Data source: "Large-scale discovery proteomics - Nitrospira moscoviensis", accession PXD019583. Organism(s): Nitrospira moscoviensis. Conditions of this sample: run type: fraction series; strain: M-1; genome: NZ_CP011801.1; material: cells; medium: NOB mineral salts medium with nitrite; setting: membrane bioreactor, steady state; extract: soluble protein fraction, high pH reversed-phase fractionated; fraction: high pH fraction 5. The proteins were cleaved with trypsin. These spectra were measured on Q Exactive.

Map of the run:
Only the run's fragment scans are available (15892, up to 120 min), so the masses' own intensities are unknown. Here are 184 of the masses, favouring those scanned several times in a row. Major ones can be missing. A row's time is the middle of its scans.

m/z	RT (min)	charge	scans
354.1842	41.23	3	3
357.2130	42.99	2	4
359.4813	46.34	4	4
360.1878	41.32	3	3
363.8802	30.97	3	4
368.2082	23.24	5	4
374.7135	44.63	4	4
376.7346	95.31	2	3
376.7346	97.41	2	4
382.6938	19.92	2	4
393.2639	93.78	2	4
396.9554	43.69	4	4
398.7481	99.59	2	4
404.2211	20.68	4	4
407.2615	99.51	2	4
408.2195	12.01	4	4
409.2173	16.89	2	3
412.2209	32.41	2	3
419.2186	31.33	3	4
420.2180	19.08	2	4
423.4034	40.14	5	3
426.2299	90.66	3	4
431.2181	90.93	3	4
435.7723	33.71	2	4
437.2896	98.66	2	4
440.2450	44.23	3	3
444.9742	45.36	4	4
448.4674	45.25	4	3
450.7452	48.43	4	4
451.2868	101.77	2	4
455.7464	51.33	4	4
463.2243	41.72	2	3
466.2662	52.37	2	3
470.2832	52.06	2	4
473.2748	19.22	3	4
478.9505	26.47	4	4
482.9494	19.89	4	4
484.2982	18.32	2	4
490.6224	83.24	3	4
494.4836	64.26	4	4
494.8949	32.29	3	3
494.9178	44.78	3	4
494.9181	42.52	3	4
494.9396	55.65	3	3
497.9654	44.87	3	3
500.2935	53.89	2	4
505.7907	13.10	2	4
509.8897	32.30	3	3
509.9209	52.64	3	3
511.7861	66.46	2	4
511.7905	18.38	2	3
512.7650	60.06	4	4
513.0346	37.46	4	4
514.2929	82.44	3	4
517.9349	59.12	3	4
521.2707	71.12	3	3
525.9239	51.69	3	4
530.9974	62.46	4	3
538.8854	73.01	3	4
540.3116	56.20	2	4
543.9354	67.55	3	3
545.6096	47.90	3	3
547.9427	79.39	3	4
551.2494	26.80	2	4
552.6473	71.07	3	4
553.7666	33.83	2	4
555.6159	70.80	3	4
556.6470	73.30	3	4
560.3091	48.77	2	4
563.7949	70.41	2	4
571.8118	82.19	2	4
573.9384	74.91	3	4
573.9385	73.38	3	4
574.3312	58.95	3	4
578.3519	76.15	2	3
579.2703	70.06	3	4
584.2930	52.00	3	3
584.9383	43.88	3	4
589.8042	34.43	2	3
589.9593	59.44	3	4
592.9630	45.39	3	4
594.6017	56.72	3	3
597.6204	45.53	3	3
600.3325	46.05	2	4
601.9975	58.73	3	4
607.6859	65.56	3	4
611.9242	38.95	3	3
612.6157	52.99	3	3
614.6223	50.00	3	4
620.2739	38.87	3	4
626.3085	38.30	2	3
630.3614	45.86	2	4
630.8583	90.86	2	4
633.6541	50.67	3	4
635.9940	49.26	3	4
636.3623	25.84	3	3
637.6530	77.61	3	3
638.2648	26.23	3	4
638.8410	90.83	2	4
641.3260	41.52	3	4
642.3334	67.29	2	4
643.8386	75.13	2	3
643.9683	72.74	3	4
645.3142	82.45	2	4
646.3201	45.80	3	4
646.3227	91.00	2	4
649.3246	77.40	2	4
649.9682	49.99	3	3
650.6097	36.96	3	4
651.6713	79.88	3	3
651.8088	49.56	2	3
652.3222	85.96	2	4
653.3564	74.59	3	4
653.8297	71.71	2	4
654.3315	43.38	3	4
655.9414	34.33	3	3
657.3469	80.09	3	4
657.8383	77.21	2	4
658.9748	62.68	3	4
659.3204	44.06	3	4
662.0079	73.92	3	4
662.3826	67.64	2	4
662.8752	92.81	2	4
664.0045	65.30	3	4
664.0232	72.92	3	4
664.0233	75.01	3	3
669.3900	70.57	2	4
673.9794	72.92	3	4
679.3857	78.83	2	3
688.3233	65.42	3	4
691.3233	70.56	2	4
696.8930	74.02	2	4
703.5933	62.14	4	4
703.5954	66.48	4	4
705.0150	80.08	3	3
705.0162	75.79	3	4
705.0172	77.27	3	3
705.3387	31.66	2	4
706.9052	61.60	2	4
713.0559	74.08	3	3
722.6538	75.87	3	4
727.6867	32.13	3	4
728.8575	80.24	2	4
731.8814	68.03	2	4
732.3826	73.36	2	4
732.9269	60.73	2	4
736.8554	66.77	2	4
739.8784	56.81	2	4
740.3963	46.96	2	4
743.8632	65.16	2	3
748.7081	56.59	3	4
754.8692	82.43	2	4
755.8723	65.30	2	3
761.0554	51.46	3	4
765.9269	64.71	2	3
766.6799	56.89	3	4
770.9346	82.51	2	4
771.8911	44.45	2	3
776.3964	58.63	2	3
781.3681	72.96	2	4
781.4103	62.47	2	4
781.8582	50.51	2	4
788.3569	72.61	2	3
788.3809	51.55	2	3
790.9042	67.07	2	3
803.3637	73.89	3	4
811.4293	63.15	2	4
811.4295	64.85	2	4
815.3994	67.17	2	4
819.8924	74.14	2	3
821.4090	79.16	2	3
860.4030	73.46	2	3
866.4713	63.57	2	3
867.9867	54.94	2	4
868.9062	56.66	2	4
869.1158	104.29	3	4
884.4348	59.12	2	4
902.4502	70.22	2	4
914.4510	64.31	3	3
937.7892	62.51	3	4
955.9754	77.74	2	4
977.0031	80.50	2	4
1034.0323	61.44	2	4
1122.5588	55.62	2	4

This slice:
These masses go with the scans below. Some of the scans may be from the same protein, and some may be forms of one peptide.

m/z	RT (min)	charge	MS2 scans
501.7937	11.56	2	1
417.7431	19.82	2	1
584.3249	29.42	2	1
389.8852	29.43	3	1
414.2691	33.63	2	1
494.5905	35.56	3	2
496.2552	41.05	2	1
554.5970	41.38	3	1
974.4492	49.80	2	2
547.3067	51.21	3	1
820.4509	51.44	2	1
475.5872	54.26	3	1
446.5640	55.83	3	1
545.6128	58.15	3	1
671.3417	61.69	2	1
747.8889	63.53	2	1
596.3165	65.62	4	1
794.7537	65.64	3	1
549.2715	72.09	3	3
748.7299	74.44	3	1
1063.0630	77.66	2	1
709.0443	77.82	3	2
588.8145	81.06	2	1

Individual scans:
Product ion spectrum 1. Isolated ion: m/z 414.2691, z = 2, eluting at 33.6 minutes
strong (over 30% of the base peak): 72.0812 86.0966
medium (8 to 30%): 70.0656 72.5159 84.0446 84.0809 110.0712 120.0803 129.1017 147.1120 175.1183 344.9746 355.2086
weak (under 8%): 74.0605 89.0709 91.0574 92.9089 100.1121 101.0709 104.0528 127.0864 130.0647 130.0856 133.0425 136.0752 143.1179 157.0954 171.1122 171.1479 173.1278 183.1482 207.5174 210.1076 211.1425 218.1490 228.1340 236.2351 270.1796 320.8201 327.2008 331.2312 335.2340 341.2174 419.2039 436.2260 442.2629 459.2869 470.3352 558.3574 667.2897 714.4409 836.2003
Peptide matches:
1) LGVVQLAK: 0.99
Protein: DUF374 domain-containing protein (NITMOv2_3531, A0A0K2GG50)
Fragment ions: 147.11: y1 +K; 218.15: y2 +A; 331.23: y3 +L; 459.29: y4 +Q; 558.36: y5 +V; 714.44: y7 +GV; 171.11: b2 +LG; 270.18: b3 +V; 129.10: y1-H2O; 130.09: y1-NH3; 442.26: y4-NH3; 143.12: a2; 157.10: int GV; 228.13: int VQ; 327.20: int VVQ; 341.22: int VQL; 72.08: imm V; 84.04: imm Q-NH3; 84.08: imm K-NH3; 86.10: imm L/I; 101.07: imm Q

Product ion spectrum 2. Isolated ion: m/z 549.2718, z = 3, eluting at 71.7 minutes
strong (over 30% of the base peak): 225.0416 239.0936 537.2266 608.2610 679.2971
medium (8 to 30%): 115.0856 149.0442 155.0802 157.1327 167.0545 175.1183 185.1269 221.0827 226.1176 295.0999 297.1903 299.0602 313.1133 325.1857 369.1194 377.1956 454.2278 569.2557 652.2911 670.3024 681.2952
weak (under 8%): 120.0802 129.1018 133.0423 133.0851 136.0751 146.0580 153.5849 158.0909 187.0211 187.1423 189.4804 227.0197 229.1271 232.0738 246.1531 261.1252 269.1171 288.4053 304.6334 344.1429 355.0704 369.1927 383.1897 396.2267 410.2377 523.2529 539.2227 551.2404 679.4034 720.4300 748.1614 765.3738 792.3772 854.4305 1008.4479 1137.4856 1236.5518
Peptide matches:
1) IAPGAVEDTLAAC[Carbamidomethyl]MAR: 0.99
Protein: Lipoprotein (NITMOv2_4012, A0A0K2GHH9)
Fragment ions: 175.12: y1 +R; 246.15: y2 +A; 377.20: y3 +M; 537.23: y4 +C[Carbamidomethyl]; 269.12: y4++; 608.26: y5 +A; 304.63: y5++; 679.30: y6 +A; 792.38: y7 +L; 1008.45: y9 +DT; 1137.49: y10 +E; 569.26: y10++; 1236.55: y11 +V; 185.13: b2 +IA; 410.24: b5 +PGA; 854.43: b9; 158.09: y1-NH3; 229.13: y2-NH3; 157.13: a2; 226.12: int APG; 325.19: int PGAV; 344.14: int VED; 454.23: int PGAVE; 133.04: imm C(cam)

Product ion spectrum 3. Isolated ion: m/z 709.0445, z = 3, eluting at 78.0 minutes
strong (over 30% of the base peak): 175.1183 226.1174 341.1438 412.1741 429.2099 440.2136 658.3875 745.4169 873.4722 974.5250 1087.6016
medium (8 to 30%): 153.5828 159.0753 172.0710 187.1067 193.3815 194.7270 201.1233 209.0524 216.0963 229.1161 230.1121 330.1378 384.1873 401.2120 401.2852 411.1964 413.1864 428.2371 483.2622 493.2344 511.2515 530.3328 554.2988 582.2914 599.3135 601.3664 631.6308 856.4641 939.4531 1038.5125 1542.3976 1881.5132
Peptide matches:
1) SAGNVVAPQDVITQSGAEILR: 0.99
Protein: Isoleucine--tRNA ligase (ileS, A0A0K2G8W7)
Fragment ions: 175.12: y1 +R; 401.29: y3 +IL; 530.33: y4 +E; 601.37: y5 +A; 658.39: y6 +G; 745.42: y7 +S; 873.47: y8 +Q; 974.53: y9 +T; 1087.60: y10 +I; 159.08: b2 +SA; 216.10: b3 +G; 330.14: b4 +N; 429.21: b5 +V; 599.31: b7 +VA; 939.45: b10 +PQD; 1038.51: b11 +V; 856.46: y8-NH3; 428.24: y8-H2O++; 411.20: b5-H2O; 511.25: b6-NH3; 582.29: b7-NH3; 401.21: a5; 172.07: int GN; 226.12: int PQ; 230.11: int TQ; 341.14: int PQD; 440.21: int PQDV

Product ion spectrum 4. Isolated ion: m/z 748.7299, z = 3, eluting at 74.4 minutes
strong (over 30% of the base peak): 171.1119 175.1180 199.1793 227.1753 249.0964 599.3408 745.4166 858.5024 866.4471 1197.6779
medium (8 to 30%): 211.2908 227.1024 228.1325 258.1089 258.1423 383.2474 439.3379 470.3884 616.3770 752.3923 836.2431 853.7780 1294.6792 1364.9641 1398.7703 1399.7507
Peptide matches:
1) VAVQEYGVSNPELLEALKER: 0.90
Protein: Putative Uroporphyrinogen III synthase HemD (NITMOv2_4528, A0A0K2GJX4)
Fragment ions: 175.12: y1 +R; 616.38: y5; 745.42: y6 +E; 858.50: y7 +L; 1197.68: y10 +PEL; 599.34: y10++; 171.11: b2 +VA; 199.18: int LL-CO; 227.10: int PE; 227.18: int LL; 228.13: int VQ; 258.11: int QE; 258.14: int KE

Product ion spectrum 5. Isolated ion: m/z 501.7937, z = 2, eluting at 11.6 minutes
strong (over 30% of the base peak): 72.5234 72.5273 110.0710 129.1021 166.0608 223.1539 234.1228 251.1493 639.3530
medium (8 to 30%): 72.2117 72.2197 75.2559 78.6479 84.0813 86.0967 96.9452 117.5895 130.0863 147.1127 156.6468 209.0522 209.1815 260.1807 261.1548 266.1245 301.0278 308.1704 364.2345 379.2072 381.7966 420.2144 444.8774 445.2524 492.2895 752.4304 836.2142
Peptide matches:
1) IHIGHALNK: 0.99
Protein: Isoleucine--tRNA ligase (ileS, A0A0K2G8W7)
Fragment ions: 147.11: y1 +K; 261.15: y2 +N; 639.35: y6; 752.43: y7 +I; 445.25: y8++ +H; 251.15: b2 +IH; 364.23: b3 +I; 129.10: y1-H2O; 130.09: y1-NH3; 223.15: a2; 266.12: int GHA; 308.17: int HIG; 379.21: int IGHA; 84.08: imm K-NH3; 86.10: imm L/I; 110.07: imm H

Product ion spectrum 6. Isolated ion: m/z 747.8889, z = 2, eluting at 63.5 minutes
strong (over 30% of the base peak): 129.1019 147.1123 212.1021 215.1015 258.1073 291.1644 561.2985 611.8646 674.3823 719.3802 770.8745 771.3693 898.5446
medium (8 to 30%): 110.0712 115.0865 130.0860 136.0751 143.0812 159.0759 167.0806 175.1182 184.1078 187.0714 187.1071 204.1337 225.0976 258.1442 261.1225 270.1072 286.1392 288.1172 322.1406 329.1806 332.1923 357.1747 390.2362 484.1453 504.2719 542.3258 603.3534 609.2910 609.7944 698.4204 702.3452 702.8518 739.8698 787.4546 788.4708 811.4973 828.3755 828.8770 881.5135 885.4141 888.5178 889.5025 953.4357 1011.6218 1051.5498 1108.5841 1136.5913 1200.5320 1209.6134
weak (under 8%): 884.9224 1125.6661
Peptide matches:
1) C[Pyro-carbamidomethyl]EPNLSLRPLGQK: 0.75
Protein: Aspartyl/glutamyl-tRNA(Asn/Gln) amidotransferase subunit B (gatB, A0A0K2GFU3), if the peptide is right
Fragment ions: 147.11: y1 +K; 332.19: y3 +GQ; 542.33: y5 +PL; 698.42: y6 +R; 811.50: y7 +L; 898.54: y8 +S; 1011.62: y9 +L; 1125.67: y10 +N; 611.86: y11++ +P; 484.15: b4; 953.44: b8; 129.10: y1-H2O; 130.09: y1-NH3; 258.14: y2-NH3; 881.51: y8-NH3; 603.35: y11-NH3++

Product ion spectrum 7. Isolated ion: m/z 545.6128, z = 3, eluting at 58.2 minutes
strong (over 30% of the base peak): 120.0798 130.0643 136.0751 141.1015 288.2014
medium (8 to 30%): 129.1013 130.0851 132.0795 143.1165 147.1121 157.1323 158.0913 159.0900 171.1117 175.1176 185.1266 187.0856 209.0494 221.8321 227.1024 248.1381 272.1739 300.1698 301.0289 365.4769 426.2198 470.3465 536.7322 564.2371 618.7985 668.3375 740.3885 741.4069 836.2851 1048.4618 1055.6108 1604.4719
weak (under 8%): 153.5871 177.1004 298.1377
Peptide matches:
1) LWVAAQDYREDLR: 0.90
Protein: Isoleucine--tRNA ligase (ileS, A0A0K2G8W7)
Fragment ions: 175.12: y1 +R; 288.20: y2 +L; 426.22: y6++; 618.80: y10++; 668.34: y11++ +V; 300.17: b2 +LW; 158.09: y1-NH3; 272.17: a2; 143.12: int VA-CO; 171.11: int VA; 564.24: int DYRE; 136.08: imm Y; 159.09: imm W

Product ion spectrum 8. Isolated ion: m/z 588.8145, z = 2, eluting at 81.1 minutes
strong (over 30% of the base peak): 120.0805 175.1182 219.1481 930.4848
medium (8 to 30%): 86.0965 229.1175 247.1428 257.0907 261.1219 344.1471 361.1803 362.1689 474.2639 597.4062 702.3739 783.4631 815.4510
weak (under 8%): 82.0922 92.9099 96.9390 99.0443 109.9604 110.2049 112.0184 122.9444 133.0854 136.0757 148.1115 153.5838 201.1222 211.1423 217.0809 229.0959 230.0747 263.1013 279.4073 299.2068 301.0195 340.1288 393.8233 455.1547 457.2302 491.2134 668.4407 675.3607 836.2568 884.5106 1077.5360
Peptide matches:
1) VFDIDLLADR: 0.99
Protein: AB hydrolase-1 domain-containing protein (NITMOv2_3837, A0A0K2GH09)
Fragment ions: 175.12: y1 +R; 361.18: y3 +AD; 474.26: y4 +L; 702.37: y6 +DL; 815.45: y7 +I; 930.48: y8 +D; 247.14: b2 +VF; 362.17: b3 +D; 457.23: y8-NH3++; 219.15: a2; 201.12: int DI-CO; 229.12: int DI; 263.10: int FD; 491.21: int FDID; 86.10: imm L/I; 120.08: imm F

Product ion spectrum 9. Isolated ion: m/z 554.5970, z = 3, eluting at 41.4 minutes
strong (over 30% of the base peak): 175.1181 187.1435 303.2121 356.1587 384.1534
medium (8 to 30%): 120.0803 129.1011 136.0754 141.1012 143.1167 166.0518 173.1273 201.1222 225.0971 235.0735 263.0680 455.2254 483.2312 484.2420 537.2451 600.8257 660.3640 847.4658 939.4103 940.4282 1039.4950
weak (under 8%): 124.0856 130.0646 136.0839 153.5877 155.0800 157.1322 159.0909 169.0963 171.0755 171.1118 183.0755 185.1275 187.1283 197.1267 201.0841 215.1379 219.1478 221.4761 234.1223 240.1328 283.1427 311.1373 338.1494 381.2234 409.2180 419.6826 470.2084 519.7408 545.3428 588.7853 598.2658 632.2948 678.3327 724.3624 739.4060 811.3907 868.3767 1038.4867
Peptide matches:
1) EAIYFVTC[Carbamidomethyl]TNC[Carbamidomethyl]KR: 0.99
Protein: Uncharacterized protein (NITMOv2_0686, A0A0K2G937)
Fragment ions: 175.12: y1 +R; 303.21: y2 +K; 678.33: y5 +TNC[Carbamidomethyl]; 419.68: y6++ +C[Carbamidomethyl]; 939.41: y7 +T; 470.21: y7++; 1038.49: y8 +V; 519.74: y8++; 201.08: b2 +EA; 183.08: b2-H2O; 120.08: imm F; 136.08: imm Y; 1039.50: y8 iso1

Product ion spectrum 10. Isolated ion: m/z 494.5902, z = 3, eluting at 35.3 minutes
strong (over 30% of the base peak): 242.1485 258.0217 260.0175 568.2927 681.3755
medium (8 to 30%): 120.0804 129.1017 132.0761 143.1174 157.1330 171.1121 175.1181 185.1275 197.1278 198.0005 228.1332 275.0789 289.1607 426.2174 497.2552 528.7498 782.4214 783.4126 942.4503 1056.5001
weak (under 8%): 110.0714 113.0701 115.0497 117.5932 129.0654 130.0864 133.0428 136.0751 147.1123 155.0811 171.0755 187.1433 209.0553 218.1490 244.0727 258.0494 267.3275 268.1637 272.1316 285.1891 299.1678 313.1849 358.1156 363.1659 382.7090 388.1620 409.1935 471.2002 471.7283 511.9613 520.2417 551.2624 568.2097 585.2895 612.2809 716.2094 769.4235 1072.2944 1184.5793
Peptide matches:
1) AGLALNC[Carbamidomethyl]TIAAHNR: 0.99
Protein: Aspartyl/glutamyl-tRNA(Asn/Gln) amidotransferase subunit B (gatB, A0A0K2GFU3)
Fragment ions: 175.12: y1 +R; 289.16: y2 +N; 426.22: y3 +H; 497.26: y4 +A; 568.29: y5 +A; 681.38: y6 +I; 782.42: y7 +T; 942.45: y8 +C[Carbamidomethyl]; 471.73: y8++; 1056.50: y9 +N; 528.75: y9++; 585.29: y10++ +L; 129.07: b2 +AG; 242.15: b3 +L; 313.18: b4 +A; 272.13: y2-NH3; 409.19: y3-NH3; 551.26: y5-NH3; 382.71: y7-H2O++; 520.24: y9-NH3++; 285.19: a4; 143.12: int GL-CO; 157.13: int LA-CO; 171.11: int GL; 185.13: int LA; 228.13: int LN; 275.08: int NC[Carbamidomethyl]; 299.17: int ALN; 388.16: int LNC[Carbamidomethyl]; 110.07: imm H; 133.04: imm C(cam)

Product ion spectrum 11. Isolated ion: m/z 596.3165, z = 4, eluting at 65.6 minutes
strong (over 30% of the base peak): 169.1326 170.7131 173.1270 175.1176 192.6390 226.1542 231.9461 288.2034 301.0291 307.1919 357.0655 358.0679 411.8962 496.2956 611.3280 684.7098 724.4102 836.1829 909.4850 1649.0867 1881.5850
Peptide matches:
1) VGEVVEHTAAVGAGPVNALDHALR: 0.90
Protein: Citramalate synthase (NITMOv2_4464, A0A0K2GIQ1)
Fragment ions: 175.12: y1 +R; 288.20: y2 +L; 496.30: y4 +HA; 611.33: y5 +D; 724.41: y6 +L; 909.49: y8 +NA; 411.90: y12+++

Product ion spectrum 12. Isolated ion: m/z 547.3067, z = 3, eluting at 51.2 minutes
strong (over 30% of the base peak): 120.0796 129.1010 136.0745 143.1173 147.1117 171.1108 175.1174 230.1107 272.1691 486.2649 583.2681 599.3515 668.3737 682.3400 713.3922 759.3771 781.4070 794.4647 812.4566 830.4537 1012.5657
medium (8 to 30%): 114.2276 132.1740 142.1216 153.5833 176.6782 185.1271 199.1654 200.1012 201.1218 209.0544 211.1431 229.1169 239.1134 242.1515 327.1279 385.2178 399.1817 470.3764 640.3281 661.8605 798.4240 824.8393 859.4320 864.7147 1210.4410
Peptide matches:
1) VAQTDLSLVNITHTK: 0.90
Protein: Putative thiol peroxidase (Modular protein) (NITMOv2_1093, A0A0K2G9J1)
Fragment ions: 147.11: y1 +K; 385.22: y3 +HT; 486.26: y4 +T; 599.35: y5 +I; 713.39: y6 +N; 812.46: y7 +V; 1012.57: y9 +SL; 171.11: b2 +VA; 129.10: y1-H2O; 143.12: a2

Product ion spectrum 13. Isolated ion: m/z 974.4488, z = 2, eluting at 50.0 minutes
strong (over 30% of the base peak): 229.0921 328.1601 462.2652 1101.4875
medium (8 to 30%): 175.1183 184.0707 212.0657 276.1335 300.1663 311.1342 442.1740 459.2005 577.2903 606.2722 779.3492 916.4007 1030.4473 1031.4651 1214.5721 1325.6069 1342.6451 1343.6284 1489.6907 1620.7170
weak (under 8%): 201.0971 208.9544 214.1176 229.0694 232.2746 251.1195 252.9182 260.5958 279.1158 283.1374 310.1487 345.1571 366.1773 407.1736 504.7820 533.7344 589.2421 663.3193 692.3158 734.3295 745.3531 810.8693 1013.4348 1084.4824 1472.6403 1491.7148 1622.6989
Peptide matches:
1) NNVMFQIANHSDDSTVR: 0.99
Protein: Lipoprotein (NITMOv2_4015, A0A0K2GHT1)
Fragment ions: 175.12: y1 +R; 462.27: y4 +STV; 577.29: y5 +D; 692.32: y6 +D; 779.35: y7 +S; 916.40: y8 +H; 1030.45: y9 +N; 1101.49: y10 +A; 1214.57: y11 +I; 1342.65: y12 +Q; 1489.69: y13 +F; 745.35: y13++; 1620.72: y14 +M; 810.87: y14++; 229.09: b2 +NN; 328.16: b3 +V; 459.20: b4 +M; 606.27: b5 +F; 734.33: b6 +Q; 1013.43: y9-NH3; 1325.61: y12-NH3; 212.07: b2-NH3; 310.15: b3-H2O; 311.13: b3-NH3; 442.17: b4-NH3; 589.24: b5-NH3; 201.10: a2; 300.17: a3; 214.12: int NV; 251.12: int MF-CO; 276.13: int FQ; 279.12: int MF; 345.16: int NVM; 407.17: int MFQ

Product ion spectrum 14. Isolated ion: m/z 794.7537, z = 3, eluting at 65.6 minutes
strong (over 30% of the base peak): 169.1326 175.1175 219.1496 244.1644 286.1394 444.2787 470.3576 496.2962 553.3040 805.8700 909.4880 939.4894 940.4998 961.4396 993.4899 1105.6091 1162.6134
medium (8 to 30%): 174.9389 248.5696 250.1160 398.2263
Same neutral mass as scan 11, at another charge and at about the same time. The peaks in common include scan 11's y1, y4 and y8.
Peptide matches:
1) VGEVVEHTAAVGAGPVNALDHALR: 0.90
Protein: Citramalate synthase (NITMOv2_4464, A0A0K2GIQ1)
Fragment ions: 175.12: y1 +R; 496.30: y4 +HAL; 398.23: y7++ +ALD; 909.49: y8 +N; 1105.61: y10 +PV; 553.30: y10++; 1162.61: y11 +G; 286.14: b3 +VGE; 993.49: b10

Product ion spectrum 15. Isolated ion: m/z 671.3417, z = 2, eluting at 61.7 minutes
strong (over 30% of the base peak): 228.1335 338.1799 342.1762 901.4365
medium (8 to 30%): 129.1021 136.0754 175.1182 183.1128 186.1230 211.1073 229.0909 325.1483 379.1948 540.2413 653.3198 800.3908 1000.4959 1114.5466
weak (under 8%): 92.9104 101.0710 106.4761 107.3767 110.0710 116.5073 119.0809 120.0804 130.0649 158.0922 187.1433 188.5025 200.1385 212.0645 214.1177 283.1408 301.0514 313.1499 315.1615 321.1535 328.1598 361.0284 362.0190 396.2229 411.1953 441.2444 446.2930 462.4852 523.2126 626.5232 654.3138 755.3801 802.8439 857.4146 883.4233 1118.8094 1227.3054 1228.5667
Peptide matches:
1) INNVTFLSDYR: 0.99
Protein: Putative thiol peroxidase (Modular protein) (NITMOv2_1093, A0A0K2G9J1)
Fragment ions: 175.12: y1 +R; 338.18: y2 +Y; 540.24: y4 +SD; 653.32: y5 +L; 800.39: y6 +F; 901.44: y7 +T; 1114.55: y9 +NV; 228.13: b2 +IN; 342.18: b3 +N; 441.24: b4 +V; 158.09: y1-NH3; 321.15: y2-NH3; 523.21: y4-NH3; 883.42: y7-H2O; 211.11: b2-NH3; 325.15: b3-NH3; 200.14: a2; 186.12: int NV-CO; 214.12: int NV; 229.09: int NN; 328.16: int NNV; 120.08: imm F; 136.08: imm Y

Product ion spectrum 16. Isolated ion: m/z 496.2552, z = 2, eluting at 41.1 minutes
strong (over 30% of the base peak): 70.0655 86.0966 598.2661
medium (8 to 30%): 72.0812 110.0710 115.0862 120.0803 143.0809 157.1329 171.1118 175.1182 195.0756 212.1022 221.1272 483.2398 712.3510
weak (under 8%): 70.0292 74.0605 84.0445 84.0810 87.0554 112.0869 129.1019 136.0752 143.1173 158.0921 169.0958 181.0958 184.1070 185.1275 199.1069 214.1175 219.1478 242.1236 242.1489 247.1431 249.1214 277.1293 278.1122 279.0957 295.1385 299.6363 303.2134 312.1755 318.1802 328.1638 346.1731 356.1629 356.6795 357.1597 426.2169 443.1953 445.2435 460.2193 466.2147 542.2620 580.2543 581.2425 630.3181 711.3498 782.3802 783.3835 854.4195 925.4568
Peptide matches:
1) QLAMMLER: 0.75
Protein: Putative Glycosyl transferase group 1 (NITMOv2_3514, A0A0K2GG46), if the peptide is right
Fragment ions: 175.12: y1 +R; 242.15: b2 +QL; 158.09: y1-NH3; 426.22: b4-H2O; 84.04: imm E-H2O; 86.10: imm L/I; 112.09: imm R-NH3

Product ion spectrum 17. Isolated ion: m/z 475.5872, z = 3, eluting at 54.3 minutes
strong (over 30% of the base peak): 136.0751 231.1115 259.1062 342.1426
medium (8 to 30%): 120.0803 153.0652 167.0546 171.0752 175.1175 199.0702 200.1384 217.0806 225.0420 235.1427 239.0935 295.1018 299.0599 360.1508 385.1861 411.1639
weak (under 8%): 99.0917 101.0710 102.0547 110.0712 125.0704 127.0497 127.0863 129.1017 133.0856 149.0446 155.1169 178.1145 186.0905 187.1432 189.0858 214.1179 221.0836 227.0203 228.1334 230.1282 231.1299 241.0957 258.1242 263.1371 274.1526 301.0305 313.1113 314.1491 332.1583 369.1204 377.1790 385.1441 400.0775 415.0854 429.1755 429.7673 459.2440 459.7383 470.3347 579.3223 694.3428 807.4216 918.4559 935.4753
Peptide matches:
1) YVNIQLDEFKR: 0.99
Protein: Isoleucine--tRNA ligase (ileS, A0A0K2G8W7)
Fragment ions: 175.12: y1 +R; 579.32: y4 +EFK; 694.34: y5 +D; 807.42: y6 +L; 935.48: y7 +Q; 263.14: b2 +YV; 377.18: b3 +N; 918.46: y7-NH3; 459.24: y7-H2O++; 459.74: y7-NH3++; 360.15: b3-NH3; 235.14: a2; 101.07: imm Q; 102.05: imm E; 120.08: imm F; 136.08: imm Y

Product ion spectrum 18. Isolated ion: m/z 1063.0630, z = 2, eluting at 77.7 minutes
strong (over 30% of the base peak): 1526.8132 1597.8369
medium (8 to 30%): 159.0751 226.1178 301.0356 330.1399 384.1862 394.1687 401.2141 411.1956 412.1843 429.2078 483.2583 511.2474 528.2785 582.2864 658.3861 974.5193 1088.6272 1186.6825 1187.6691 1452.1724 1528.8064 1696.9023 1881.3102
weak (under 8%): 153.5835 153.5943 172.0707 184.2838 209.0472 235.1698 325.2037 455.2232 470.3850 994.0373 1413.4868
The same neutral mass as scan 3, in a different charge state and at about the same time. Shared peaks include scan 3's b2, b4, b5, y6 and y9.
Peptide matches:
1) SAGNVVAPQDVITQSGAEILR: 0.90
Protein: Isoleucine--tRNA ligase (ileS, A0A0K2G8W7)
Fragment ions: 658.39: y6; 974.52: y9 +TQS; 1186.68: y11 +VI; 1526.81: y14 +PQD; 1597.84: y15 +A; 1696.90: y16 +V; 159.08: b2 +SA; 330.14: b4 +GN; 429.21: b5 +V; 528.28: b6 +V; 411.20: b5-H2O; 412.18: b5-NH3; 511.25: b6-NH3; 582.29: b7-NH3; 401.21: a5; 172.07: int GN; 226.12: int PQ

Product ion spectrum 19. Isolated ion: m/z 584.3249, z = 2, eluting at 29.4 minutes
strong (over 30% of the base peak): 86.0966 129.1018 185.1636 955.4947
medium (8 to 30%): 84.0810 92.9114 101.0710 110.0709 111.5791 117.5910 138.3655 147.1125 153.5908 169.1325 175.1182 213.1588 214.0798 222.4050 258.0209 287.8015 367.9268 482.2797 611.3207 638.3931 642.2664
Peptide matches:
1) VIGSSLEAHVR: 0.90
Protein: Isoleucine--tRNA ligase (ileS, A0A0K2G8W7)
Fragment ions: 175.12: y1 +R; 482.28: y4 +AHV; 611.32: y5 +E; 955.49: y9; 213.16: b2 +VI; 185.16: a2; 86.10: imm L/I; 110.07: imm H

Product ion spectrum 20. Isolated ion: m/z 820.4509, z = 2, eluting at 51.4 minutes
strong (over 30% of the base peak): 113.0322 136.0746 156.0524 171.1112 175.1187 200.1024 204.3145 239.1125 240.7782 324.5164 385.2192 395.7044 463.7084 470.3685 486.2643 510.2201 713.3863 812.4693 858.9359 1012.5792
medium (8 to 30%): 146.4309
The same neutral mass as scan 12, at another charge and at about the same time. The peaks in common include scan 12's b2, y3, y4, y6, y7 and y9.
Peptide matches:
1) VAQTDLSLVNITHTK: 0.90
Protein: Putative thiol peroxidase (Modular protein) (NITMOv2_1093, A0A0K2G9J1)
Fragment ions: 385.22: y3 +HTK; 486.26: y4 +T; 713.39: y6 +NI; 812.47: y7 +V; 1012.58: y9 +SL; 171.11: b2 +VA; 200.10: int AQ; 239.11: int TH

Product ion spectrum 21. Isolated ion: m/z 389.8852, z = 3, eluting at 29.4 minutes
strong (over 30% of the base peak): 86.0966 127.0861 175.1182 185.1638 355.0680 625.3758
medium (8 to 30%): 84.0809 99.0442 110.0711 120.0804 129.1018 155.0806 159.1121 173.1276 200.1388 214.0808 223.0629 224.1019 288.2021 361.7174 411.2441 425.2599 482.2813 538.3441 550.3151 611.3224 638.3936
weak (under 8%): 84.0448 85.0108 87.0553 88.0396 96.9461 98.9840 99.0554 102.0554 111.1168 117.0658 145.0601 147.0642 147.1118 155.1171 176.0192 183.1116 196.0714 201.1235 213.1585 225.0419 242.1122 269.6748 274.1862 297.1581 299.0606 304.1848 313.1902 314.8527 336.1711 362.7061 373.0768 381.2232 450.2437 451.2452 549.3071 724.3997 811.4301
The same neutral mass as scan 19, at another charge and at about the same time. Recurring here: scan 19's b2, y1, y4 and y5.
Peptide matches:
1) VIGSSLEAHVR: 0.99
Protein: Isoleucine--tRNA ligase (ileS, A0A0K2G8W7)
Fragment ions: 175.12: y1 +R; 274.19: y2 +V; 411.24: y3 +H; 482.28: y4 +A; 611.32: y5 +E; 724.40: y6 +L; 362.71: y6++; 811.43: y7 +S; 213.16: b2 +VI; 297.16: y5-H2O++; 185.16: a2; 84.04: imm E-H2O; 86.10: imm L/I; 102.06: imm E; 110.07: imm H

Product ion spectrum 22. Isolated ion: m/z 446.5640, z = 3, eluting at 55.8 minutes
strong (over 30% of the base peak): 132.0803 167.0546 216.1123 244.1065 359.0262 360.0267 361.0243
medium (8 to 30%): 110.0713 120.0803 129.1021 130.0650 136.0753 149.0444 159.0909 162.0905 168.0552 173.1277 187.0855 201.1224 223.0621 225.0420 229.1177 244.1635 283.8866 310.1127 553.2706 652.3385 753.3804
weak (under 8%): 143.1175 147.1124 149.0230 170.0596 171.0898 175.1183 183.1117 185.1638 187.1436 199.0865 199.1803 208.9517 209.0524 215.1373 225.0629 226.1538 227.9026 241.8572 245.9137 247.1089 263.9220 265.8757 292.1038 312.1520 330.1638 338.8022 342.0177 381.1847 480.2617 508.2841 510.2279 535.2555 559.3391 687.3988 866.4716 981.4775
Peptide matches:
1) GWIDITVGDHPK: 0.98
Protein: Aspartyl/glutamyl-tRNA(Asn/Gln) amidotransferase subunit B (gatB, A0A0K2GFU3)
Fragment ions: 147.11: y1 +K; 244.16: y2 +P; 553.27: y5 +GDH; 652.34: y6 +V; 753.38: y7 +T; 866.47: y8 +I; 244.11: b2 +GW; 129.10: y1-H2O; 226.15: y2-H2O; 535.26: y5-H2O; 216.11: a2; 310.11: int GDH; 312.15: int DIT-H2O; 330.16: int DIT; 110.07: imm H; 159.09: imm W

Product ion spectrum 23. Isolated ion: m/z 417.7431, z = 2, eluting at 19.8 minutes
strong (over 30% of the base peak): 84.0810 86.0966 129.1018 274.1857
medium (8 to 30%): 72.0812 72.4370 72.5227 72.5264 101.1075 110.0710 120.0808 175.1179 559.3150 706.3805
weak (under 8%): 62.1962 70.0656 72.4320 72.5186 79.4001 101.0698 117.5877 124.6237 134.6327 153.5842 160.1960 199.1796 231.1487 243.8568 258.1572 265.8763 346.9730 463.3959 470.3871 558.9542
Peptide matches:
1) KFLGDVR: 0.98
Protein: Lipoprotein (NITMOv2_4015, A0A0K2GHT1)
Fragment ions: 175.12: y1 +R; 274.19: y2 +V; 559.32: y5 +LGD; 706.38: y6 +F; 258.16: b2-H2O; 101.11: a1; 72.08: imm V; 84.08: imm K-NH3; 86.10: imm L/I; 120.08: imm F

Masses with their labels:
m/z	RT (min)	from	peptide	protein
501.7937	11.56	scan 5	IHIGHALNK	ileS
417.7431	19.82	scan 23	KFLGDVR	Lipoprotein (A0A0K2GHT1)
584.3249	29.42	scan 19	VIGSSLEAHVR	ileS
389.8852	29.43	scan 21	VIGSSLEAHVR	ileS
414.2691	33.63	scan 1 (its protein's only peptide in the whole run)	LGVVQLAK	DUF374 domain-containing protein (A0A0K2GG50) (rests on one peptide)
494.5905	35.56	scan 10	AGLALNC[Carbamidomethyl]TIAAHNR	gatB
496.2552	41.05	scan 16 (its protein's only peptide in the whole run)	QLAMMLER (uncertain)	Putative Glycosyl transferase group 1 (A0A0K2GG46), if the peptide is right (rests on one peptide)
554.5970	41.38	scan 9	EAIYFVTC[Carbamidomethyl]TNC[Carbamidomethyl]KR	Uncharacterized protein (A0A0K2G937)
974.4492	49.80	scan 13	NNVMFQIANHSDDSTVR	Lipoprotein (A0A0K2GHT1)
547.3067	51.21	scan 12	VAQTDLSLVNITHTK	Putative thiol peroxidase (Modular protein) (A0A0K2G9J1)
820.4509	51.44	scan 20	VAQTDLSLVNITHTK	Putative thiol peroxidase (Modular protein) (A0A0K2G9J1)
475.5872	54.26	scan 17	YVNIQLDEFKR	ileS
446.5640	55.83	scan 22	GWIDITVGDHPK	gatB
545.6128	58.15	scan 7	LWVAAQDYREDLR	ileS
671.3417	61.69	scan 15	INNVTFLSDYR	Putative thiol peroxidase (Modular protein) (A0A0K2G9J1)
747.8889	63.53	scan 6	C[Pyro-carbamidomethyl]EPNLSLRPLGQK (uncertain)	gatB, if the peptide is right
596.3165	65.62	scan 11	VGEVVEHTAAVGAGPVNALDHALR	Citramalate synthase (A0A0K2GIQ1)
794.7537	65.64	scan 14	VGEVVEHTAAVGAGPVNALDHALR	Citramalate synthase (A0A0K2GIQ1)
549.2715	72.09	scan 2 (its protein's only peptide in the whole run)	IAPGAVEDTLAAC[Carbamidomethyl]MAR	Lipoprotein (A0A0K2GHH9) (rests on one peptide)
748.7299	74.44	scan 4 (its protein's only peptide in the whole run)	VAVQEYGVSNPELLEALKER	Putative Uroporphyrinogen III synthase HemD (A0A0K2GJX4) (rests on one peptide)
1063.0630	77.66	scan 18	SAGNVVAPQDVITQSGAEILR	ileS
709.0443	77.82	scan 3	SAGNVVAPQDVITQSGAEILR	ileS
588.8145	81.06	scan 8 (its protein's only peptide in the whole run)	VFDIDLLADR	AB hydrolase-1 domain-containing protein (A0A0K2GH09) (rests on one peptide)

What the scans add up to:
- Scans 3, 5, 7, 17, 18, 19 and 21: 5 peptides of Isoleucine--tRNA ligase (ileS, A0A0K2G8W7). These scans cover residues 63-71, 132-142, 620-653 and 848-858 of its 937 residues.
- Scans 10 and 22: 2 peptides of Aspartyl/glutamyl-tRNA(Asn/Gln) amidotransferase subunit B (gatB, A0A0K2GFU3). These scans cover residues 62-75 and 103-114 of its 476 residues. Scan 6 may belong here too.
- Scans 12, 15 and 20: 2 peptides of Putative thiol peroxidase (Modular protein) (NITMOv2_1093, A0A0K2G9J1). These scans cover residues 77-91 and 150-160 of its 220 residues.
- Scans 13 and 23: 2 peptides of Lipoprotein (NITMOv2_4015, A0A0K2GHT1). These scans cover residues 139-155 and 188-194 of its 203 residues.